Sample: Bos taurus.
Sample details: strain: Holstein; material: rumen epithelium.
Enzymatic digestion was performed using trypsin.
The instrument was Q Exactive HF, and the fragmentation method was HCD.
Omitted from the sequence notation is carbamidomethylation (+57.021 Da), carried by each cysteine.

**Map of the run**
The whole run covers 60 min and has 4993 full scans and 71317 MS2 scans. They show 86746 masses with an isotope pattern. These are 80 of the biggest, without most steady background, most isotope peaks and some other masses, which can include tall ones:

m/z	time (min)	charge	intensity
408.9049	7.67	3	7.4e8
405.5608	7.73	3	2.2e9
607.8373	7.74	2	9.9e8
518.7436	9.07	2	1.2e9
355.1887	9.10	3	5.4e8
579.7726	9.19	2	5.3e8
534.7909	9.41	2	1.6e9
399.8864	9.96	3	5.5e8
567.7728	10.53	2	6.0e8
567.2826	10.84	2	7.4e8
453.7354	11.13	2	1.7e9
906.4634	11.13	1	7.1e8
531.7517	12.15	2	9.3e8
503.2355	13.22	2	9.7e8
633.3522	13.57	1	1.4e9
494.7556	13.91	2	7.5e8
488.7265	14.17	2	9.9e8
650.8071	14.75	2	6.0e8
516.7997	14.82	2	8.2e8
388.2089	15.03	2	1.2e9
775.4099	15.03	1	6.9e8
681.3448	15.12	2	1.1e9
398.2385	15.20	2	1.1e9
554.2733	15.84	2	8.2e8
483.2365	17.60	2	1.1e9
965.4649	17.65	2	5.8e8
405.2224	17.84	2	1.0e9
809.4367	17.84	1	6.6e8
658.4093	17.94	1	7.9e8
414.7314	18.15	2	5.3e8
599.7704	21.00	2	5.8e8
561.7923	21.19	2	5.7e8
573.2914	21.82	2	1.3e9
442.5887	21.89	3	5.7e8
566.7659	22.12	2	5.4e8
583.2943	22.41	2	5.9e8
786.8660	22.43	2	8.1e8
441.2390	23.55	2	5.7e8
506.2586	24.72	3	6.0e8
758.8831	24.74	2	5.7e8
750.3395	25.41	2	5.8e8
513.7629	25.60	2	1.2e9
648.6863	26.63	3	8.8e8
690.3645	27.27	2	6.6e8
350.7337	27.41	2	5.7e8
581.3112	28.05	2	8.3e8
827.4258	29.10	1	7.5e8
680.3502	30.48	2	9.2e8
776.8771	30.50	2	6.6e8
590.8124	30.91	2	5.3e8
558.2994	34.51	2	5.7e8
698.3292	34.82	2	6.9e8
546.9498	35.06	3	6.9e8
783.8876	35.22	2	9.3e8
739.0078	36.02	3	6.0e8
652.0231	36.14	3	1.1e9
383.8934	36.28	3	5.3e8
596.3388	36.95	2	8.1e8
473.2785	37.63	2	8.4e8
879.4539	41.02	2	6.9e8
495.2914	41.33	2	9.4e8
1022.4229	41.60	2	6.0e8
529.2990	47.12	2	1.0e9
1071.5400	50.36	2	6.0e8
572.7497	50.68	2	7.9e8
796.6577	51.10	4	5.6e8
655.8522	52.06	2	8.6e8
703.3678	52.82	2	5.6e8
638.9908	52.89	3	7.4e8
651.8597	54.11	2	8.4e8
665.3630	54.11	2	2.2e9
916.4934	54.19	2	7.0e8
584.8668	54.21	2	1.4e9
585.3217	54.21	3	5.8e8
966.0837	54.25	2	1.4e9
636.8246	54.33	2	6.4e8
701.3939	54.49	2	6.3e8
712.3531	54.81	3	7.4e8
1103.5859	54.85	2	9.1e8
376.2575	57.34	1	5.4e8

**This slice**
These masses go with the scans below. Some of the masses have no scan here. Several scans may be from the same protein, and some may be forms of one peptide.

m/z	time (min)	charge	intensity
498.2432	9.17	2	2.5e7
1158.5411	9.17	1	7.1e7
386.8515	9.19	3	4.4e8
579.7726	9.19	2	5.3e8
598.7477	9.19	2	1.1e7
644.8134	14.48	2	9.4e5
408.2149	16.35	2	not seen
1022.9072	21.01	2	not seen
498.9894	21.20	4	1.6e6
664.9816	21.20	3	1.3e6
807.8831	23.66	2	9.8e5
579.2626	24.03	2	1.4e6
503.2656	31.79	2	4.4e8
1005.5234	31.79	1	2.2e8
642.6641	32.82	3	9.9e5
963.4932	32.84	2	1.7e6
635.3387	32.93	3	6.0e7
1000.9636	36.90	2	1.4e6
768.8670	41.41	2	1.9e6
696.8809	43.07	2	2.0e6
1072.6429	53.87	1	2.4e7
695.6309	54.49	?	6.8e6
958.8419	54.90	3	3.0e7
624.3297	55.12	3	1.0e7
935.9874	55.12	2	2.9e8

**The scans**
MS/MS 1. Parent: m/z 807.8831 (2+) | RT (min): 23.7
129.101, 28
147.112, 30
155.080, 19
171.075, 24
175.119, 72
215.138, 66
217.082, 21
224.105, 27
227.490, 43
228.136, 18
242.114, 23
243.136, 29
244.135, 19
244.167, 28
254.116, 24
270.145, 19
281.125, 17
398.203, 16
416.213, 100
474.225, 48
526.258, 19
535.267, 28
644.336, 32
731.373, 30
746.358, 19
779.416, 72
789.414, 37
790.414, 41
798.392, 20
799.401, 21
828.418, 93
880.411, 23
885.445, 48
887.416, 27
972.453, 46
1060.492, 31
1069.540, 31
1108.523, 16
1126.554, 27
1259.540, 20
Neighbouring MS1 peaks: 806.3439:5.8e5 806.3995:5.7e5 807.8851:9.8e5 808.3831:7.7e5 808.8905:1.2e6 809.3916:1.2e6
Proposed sequence: EILNEEDEVQPN(+0.98)GK
Match confidence: 0.50
Lower-ranked matches: another sequence or form - 0.50
From: long-chain-fatty-acid--CoA ligase (ACSL3, F1MEX9), if the peptide is right
Annotated peaks:
129.101: y1-18
147.112: y1
215.138: a2
243.136: b2
398.203: y4-18
416.213: y4
887.416: y8
1259.540: y11

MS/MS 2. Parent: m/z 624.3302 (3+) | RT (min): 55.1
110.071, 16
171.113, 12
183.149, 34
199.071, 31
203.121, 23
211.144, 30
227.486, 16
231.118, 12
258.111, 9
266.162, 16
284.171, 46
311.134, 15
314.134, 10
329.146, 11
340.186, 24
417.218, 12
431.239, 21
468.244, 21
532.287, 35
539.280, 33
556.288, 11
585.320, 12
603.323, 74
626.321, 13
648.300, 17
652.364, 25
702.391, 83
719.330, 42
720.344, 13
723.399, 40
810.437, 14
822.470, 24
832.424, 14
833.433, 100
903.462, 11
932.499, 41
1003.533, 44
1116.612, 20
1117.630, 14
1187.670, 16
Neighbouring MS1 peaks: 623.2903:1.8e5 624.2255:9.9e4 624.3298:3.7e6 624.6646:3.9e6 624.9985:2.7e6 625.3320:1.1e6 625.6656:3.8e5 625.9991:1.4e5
Proposed sequence: (+42.01)-SSPLEQALAVMVATFHK
Match confidence: 0.99
From: Protein S100-A2 (S100A2, P10462)
Annotated peaks:
110.071: imm. H
171.113: int. AV
183.149: int. PL-28
199.071: b2-18
211.144: int. PL
266.162: y2-18
284.171: y2
311.134: int. EQA-18
314.134: b3
329.146: int. EQA
340.186: int. PLE
417.218: y7^2+
431.239: y3
468.244: int. PLEQ
532.287: y4
539.280: int. PLEQA
585.320: y5-18
603.323: y5
652.364: int. PLEQAL
702.391: y6
833.433: y7
932.499: y8
1003.533: y9
1116.612: y10
1187.670: y11

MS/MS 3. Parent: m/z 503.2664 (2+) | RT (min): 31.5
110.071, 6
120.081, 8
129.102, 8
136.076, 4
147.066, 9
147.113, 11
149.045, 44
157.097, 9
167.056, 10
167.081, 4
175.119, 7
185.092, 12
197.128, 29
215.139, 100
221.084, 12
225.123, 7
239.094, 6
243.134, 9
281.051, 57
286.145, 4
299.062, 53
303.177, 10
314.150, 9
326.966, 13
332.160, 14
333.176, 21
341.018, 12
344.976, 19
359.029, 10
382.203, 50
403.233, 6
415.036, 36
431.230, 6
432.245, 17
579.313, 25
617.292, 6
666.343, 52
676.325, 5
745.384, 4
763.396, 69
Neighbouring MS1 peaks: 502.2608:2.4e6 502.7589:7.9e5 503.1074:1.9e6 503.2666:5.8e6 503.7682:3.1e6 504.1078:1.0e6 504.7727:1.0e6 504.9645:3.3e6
Proposed sequence: ELPSFVGEK
Match confidence: 0.99
From: Protein S100-A2 (S100A2, P10462)
Annotated peaks:
120.081: imm. F
129.102: y1-18
147.113: y1
157.097: int. VG
167.081: int. PS-18
185.092: int. PS
215.139: a2
225.123: b2-18
243.134: b2
314.150: int. PSF-18
332.160: int. PSF
333.176: y3
382.203: y7^2+
431.230: int. PSFV
432.245: y4
579.313: y5
617.292: int. PSFVGE
666.343: y6
745.384: y7-18
763.396: y7

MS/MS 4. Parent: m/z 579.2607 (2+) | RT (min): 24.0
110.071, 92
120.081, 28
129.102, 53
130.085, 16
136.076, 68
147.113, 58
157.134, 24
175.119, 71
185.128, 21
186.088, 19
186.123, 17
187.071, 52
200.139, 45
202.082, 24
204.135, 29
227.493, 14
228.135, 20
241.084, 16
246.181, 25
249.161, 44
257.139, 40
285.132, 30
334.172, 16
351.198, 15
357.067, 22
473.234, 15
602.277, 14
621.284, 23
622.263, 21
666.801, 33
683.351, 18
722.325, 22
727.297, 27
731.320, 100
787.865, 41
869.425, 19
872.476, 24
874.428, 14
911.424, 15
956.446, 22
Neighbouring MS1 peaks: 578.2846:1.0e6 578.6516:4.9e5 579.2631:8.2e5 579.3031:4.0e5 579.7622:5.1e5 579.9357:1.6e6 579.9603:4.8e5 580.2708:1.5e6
Proposed sequence: SNSGEGFQFGK
Match confidence: 0.99
From: E3 SUMO-protein ligase RanBP2 (RANBP2, A0A3Q1LLS4)
Annotated peaks:
120.081: imm. F
129.102: y1-18
130.085: y1-17
147.113: y1
186.123: y2-18
202.082: b2
204.135: y2
334.172: y3-17
351.198: y3
683.351: y6
869.425: y8
956.446: y9

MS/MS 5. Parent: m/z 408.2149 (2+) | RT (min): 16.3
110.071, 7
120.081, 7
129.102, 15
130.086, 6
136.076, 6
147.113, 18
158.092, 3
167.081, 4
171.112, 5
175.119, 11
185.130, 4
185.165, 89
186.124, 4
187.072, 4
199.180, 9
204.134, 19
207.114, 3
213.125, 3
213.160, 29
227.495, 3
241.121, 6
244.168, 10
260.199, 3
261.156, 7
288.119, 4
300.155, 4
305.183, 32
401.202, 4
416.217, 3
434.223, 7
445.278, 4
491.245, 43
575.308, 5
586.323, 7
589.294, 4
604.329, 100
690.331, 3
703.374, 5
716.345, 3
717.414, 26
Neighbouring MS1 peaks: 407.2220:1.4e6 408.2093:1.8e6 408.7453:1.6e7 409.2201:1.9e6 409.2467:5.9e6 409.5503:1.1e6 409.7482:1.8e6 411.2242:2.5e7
Proposed sequence: (+26.02)-VDEEGLK
Match confidence: 0.40
Lower-ranked matches: another sequence or form - 0.60
From: Protein S100-A2 (S100A2, P10462), if the peptide is right
Annotated peaks:
129.102: y1-18
130.086: y1-17
147.113: y1
213.125: a2
241.121: b2
260.199: y2
575.308: y5
690.331: y6

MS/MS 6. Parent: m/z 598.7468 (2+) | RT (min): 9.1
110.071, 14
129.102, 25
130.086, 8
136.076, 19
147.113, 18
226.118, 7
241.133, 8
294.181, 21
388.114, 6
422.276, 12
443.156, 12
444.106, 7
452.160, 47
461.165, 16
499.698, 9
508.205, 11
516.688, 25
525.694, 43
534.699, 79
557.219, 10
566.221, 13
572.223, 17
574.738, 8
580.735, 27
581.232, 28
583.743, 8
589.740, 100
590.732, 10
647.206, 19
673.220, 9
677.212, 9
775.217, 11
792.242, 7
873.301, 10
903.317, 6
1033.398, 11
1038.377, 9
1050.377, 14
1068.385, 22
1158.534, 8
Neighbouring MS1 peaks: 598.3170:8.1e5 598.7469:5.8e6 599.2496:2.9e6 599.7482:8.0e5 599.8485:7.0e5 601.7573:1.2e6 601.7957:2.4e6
Proposed sequence: no peptide assigned

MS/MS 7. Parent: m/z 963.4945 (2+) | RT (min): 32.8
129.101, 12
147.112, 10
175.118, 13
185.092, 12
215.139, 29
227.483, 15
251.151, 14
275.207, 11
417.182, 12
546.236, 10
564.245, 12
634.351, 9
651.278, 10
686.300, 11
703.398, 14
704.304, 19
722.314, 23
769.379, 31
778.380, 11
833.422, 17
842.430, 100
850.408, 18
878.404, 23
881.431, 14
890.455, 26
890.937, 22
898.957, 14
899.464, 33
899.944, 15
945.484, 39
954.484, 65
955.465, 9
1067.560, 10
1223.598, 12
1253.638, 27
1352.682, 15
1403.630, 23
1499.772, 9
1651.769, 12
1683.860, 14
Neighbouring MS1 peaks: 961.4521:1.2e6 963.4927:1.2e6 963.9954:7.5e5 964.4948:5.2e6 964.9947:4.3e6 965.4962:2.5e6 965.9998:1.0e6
Compared with scan 3, this peptide measures about 920.46 Da heavier. Recurring here: that scan's y1. Shifted by that mass, divided by the ion's charge: scan 3's y3 to 1253.638 (y11 here), y4 to 1352.682 (y12 here), y5 to 1499.772 (y13 here), y7 to 1683.860 (y15 here), y7^2+ to 842.430 (y15^2+ here).
Proposed sequence: ELPSFVGEKVDEEGLKK + a sodium ion in place of a proton (+21.982 Da) (site open)
Match confidence: 0.90
From: Protein S100-A2 (S100A2, P10462)
Annotated peaks:
129.101: y1-18
147.112: y1
185.092: int. PS
215.139: a2
275.207: y2
703.398: y6
833.422: y15-18^2+
842.430: y15^2+
881.431: b16-18^2+
890.455: b16^2+
898.957: y16^2+
954.484: parent-18^2+
1067.560: y9
1223.598: b11
1253.638: y11
1352.682: y12
1499.772: y13
1651.769: b15
1683.860: y15

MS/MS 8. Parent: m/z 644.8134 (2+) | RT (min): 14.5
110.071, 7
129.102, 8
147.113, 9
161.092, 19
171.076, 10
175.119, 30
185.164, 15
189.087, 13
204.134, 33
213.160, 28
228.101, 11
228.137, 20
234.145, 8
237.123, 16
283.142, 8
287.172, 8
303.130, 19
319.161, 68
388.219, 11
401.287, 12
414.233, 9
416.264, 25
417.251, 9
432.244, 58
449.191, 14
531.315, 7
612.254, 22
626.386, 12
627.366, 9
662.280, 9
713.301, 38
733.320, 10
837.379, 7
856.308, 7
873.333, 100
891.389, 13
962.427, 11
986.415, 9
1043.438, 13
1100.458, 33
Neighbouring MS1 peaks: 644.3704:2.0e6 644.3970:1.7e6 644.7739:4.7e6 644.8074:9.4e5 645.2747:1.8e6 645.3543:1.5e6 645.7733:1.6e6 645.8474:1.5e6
Proposed sequence: LNVASAAGGGDGGSR
Match confidence: 0.90
From: Zinc finger and BTB domain-containing protein 7A (ZBTB7A, A0AAA9T2R9)
Annotated peaks:
175.119: y1
228.137: b2
303.130: y7^2+
662.280: y8
733.320: y9
891.389: y11
962.427: y12
Another precursor seems to contribute: TSGGICTYCNR, 2+, precursor 644.77. Ions: b2 189.087, y3 449.191, y4 612.254, y5 713.301, y6 873.333, y7 986.415, y8 1043.438, y9 1100.458

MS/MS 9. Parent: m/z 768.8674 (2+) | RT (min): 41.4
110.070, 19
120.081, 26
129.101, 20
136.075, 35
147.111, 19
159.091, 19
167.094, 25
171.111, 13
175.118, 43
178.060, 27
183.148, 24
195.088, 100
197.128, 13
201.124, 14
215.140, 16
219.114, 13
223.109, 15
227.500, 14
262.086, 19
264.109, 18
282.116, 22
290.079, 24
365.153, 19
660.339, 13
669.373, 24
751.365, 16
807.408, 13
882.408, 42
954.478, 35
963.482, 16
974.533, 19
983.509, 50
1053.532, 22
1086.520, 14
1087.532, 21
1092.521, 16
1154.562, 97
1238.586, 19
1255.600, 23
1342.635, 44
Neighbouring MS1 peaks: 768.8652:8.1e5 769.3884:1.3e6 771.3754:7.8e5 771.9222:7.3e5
Proposed sequence: GHSTPLCDSFIFR
Match confidence: 0.90
From: long-chain-fatty-acid--CoA ligase (ACSL3, F1MEX9)
Annotated peaks:
110.070: imm. H
120.081: imm. F
167.094: a2
175.118: y1
195.088: b2
264.109: b3-18
282.116: b3
365.153: b4-18
669.373: y5
1154.562: y9
1238.586: y10-17
1255.600: y10
1342.635: y11

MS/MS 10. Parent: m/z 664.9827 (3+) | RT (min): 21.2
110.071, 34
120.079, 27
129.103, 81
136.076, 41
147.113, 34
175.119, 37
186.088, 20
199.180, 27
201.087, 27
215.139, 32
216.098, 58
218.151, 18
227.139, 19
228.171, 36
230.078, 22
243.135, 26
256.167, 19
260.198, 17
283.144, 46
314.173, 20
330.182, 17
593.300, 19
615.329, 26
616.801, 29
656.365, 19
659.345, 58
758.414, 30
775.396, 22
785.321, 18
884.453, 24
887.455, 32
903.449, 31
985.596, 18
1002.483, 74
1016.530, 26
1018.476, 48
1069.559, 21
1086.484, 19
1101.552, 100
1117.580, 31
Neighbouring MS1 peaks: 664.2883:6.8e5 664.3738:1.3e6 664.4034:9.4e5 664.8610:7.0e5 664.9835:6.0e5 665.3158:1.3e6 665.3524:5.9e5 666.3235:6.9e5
Proposed sequence: SQANLDSCPFHNQPHLK
Match confidence: 0.90
From: Cystatin-C (CST3, P01035)
Annotated peaks:
110.071: imm. H
120.079: imm. F
129.103: y1-18
147.113: y1
216.098: b2
260.198: y2
1117.580: y9

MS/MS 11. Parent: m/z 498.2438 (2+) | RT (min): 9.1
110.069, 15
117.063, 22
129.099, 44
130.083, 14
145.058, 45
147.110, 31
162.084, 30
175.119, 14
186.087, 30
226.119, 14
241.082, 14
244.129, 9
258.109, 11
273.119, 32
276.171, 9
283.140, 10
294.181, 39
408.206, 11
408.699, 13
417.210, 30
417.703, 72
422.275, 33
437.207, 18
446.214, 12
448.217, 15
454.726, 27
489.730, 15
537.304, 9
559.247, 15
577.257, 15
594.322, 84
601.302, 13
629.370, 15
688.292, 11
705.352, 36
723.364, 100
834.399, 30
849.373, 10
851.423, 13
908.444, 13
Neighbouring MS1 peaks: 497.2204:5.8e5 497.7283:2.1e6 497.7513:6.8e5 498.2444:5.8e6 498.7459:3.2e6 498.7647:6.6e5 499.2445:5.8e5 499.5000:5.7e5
Proposed sequence: SGQEGDKFK
Match confidence: 0.99
From: Protein S100-A2 (S100A2, P10462)
Annotated peaks:
186.087: int. GQ
244.129: int. DK
258.109: int. QE
273.119: b3
276.171: y2-18
294.181: y2
417.210: y7-18^2+
417.703: y7-17^2+
422.275: y3
446.214: y8-17^2+
448.217: int. GDKF
454.726: y8^2+
489.730: parent-17^2+
537.304: y4
594.322: y5
705.352: y6-18
723.364: y6
834.399: y7-17
849.373: b8
851.423: y7
908.444: y8

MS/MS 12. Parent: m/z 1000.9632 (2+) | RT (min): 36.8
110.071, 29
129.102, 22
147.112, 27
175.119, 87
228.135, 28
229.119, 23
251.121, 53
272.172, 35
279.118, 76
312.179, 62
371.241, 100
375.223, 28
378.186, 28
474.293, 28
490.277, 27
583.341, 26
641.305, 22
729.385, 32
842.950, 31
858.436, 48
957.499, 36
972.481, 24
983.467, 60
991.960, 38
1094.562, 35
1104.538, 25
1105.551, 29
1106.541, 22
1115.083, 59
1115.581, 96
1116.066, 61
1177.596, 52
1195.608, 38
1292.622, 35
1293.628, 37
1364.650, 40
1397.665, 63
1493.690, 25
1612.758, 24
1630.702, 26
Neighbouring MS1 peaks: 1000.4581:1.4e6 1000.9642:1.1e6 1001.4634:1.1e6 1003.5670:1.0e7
Proposed sequence: AFEDDDITHVEGSVDPVR
Match confidence: 0.90
From: Obg-like ATPase 1 (OLA1, Q2HJ33)
Annotated peaks:
110.071: imm. H
175.119: y1
371.241: y3
729.385: y7
858.436: y8
957.499: y9
991.960: parent-18^2+
1094.562: y10
1177.596: y11-18
1195.608: y11
1630.702: b15

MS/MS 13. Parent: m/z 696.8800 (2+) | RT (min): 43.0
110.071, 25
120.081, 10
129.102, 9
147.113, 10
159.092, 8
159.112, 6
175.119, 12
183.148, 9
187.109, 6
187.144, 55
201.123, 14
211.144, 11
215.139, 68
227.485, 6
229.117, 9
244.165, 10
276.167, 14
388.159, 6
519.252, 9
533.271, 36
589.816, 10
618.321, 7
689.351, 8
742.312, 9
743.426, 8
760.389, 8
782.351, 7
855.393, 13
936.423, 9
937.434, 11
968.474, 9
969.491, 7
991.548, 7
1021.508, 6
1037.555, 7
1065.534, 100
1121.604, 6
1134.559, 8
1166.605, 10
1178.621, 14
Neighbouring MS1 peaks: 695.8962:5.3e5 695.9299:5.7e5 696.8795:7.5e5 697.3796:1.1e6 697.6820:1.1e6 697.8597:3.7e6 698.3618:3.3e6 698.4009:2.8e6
Proposed sequence: not identified

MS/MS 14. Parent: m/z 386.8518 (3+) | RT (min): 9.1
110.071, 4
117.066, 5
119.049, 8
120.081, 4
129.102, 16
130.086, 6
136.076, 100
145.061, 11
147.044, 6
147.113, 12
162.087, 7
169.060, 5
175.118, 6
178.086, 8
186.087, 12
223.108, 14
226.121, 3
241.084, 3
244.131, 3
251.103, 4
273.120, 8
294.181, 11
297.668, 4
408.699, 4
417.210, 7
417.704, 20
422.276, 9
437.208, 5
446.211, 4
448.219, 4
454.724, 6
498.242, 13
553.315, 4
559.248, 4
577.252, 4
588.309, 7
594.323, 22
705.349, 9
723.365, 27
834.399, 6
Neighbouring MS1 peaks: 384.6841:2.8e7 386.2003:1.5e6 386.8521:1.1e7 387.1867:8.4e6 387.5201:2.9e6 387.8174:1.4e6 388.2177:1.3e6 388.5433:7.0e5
Relative to scan 11, the neutral mass is about 163.06 Da heavier. The two peak together, so the shorter may have broken off the longer in the ion source. Recurring here: scan 11's y2, y3, y5, y6 and y8^2+.
Proposed sequence: YSGQEGDKFK
Match confidence: 0.99
From: Protein S100-A2 (S100A2, P10462)
Annotated peaks:
117.066: int. SG-28
120.081: imm. F
129.102: y1-18
130.086: y1-17
136.076: imm. Y
145.061: int. SG
147.113: y1
186.087: int. GQ
223.108: a2
244.131: int. DK
251.103: b2
273.120: int. SGQ
294.181: y2
297.668: y5^2+
417.210: y7-18^2+
417.704: y7-17^2+
422.276: y3
446.211: y8-17^2+
448.219: int. GDKF
454.724: y8^2+
498.242: y9^2+
594.323: y5
705.349: y6-18
723.365: y6
834.399: y7-17

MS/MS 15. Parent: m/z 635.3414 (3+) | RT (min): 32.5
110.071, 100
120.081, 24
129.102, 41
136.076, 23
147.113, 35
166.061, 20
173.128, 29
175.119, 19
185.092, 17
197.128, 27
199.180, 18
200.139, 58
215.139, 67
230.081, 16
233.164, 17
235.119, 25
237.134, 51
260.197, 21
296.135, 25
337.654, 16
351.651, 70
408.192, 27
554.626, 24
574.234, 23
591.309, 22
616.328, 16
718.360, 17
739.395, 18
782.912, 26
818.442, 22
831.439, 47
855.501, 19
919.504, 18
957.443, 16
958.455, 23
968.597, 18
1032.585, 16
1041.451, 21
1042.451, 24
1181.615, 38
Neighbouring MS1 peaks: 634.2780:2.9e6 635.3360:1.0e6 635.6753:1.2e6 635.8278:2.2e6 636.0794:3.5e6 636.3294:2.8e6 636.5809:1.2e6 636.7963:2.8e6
Proposed sequence: ELPSFVGEKVDEEGLKK
Match confidence: 0.90
From: Protein S100-A2 (S100A2, P10462)
Annotated peaks:
120.081: imm. F
129.102: y1-18
147.113: y1
215.139: a2
554.626: y15^3+
616.328: y11^2+
739.395: y13^2+
782.912: y14^2+
831.439: y15^2+

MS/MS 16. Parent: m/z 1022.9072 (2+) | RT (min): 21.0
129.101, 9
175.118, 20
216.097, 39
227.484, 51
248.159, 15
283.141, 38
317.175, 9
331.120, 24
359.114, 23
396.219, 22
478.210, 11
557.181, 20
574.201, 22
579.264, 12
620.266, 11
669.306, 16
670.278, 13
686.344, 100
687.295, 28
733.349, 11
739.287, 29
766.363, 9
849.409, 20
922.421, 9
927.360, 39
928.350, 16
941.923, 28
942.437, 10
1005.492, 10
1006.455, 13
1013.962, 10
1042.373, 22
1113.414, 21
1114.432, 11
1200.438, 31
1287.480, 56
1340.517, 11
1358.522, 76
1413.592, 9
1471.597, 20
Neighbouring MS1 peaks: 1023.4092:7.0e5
Proposed sequence: SQDENIASSADGMCTDDTK
Match confidence: 0.99
From: E3 SUMO-protein ligase RanBP2 (RANBP2, A0A3Q1LLS4)
Annotated peaks:
129.101: y1-18
216.097: b2
248.159: y2
331.120: b3
478.210: y4
557.181: b5-17
574.201: b5
579.264: y5
670.278: b6-17
687.295: b6
739.287: y6
927.360: y8
1042.373: y9
1113.414: y10
1200.438: y11
1287.480: y12
1340.517: y13-18
1358.522: y13
1471.597: y14

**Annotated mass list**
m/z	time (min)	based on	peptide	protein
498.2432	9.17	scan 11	SGQEGDKFK	S100A2
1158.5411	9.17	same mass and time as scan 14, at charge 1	YSGQEGDKFK	S100A2
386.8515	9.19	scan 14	YSGQEGDKFK	S100A2
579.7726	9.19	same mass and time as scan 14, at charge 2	YSGQEGDKFK	S100A2
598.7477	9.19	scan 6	unassigned	-
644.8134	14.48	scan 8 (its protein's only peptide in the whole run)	LNVASAAGGGDGGSR	ZBTB7A (rests on one peptide)
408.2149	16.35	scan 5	(+26.02)-VDEEGLK (only a guess)	S100A2, if the peptide is right
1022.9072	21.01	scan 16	SQDENIASSADGMCTDDTK	RANBP2
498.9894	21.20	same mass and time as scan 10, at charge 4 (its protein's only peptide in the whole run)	SQANLDSCPFHNQPHLK	CST3 (rests on one peptide)
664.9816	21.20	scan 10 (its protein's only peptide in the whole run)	SQANLDSCPFHNQPHLK	CST3 (rests on one peptide)
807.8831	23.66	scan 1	EILNEEDEVQPN(+0.98)GK (uncertain)	ACSL3, if the peptide is right
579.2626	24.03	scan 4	SNSGEGFQFGK	RANBP2
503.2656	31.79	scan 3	ELPSFVGEK	S100A2
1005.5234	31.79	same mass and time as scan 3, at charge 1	ELPSFVGEK	S100A2
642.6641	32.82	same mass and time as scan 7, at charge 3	ELPSFVGEKVDEEGLKK, carrying a sodium ion in place of a proton (+21.982 Da) at an undetermined site	S100A2
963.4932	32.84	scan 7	ELPSFVGEKVDEEGLKK with a sodium ion in place of a proton (+21.982 Da) (unlocalised)	S100A2
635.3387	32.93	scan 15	ELPSFVGEKVDEEGLKK	S100A2
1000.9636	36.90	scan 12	AFEDDDITHVEGSVDPVR	OLA1
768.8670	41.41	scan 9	GHSTPLCDSFIFR	ACSL3
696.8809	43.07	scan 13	unassigned	-
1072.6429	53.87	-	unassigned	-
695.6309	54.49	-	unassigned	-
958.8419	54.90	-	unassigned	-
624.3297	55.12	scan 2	(+42.01)-SSPLEQALAVMVATFHK	S100A2
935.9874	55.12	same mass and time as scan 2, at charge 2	(+42.01)-SSPLEQALAVMVATFHK	S100A2

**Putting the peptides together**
- Scans 2, 3, 7, 11, 14 and 15: 5 peptides of Protein S100-A2 (S100A2, P10462). These scans cover residues 2-28 and 41-57 of its 97 residues. Scan 5 may belong here too.
- Scans 4 and 16: 2 peptides of E3 SUMO-protein ligase RanBP2 (RANBP2, A0A3Q1LLS4). These scans cover residues 1850-1860 and 2664-2682 of its 3117 residues.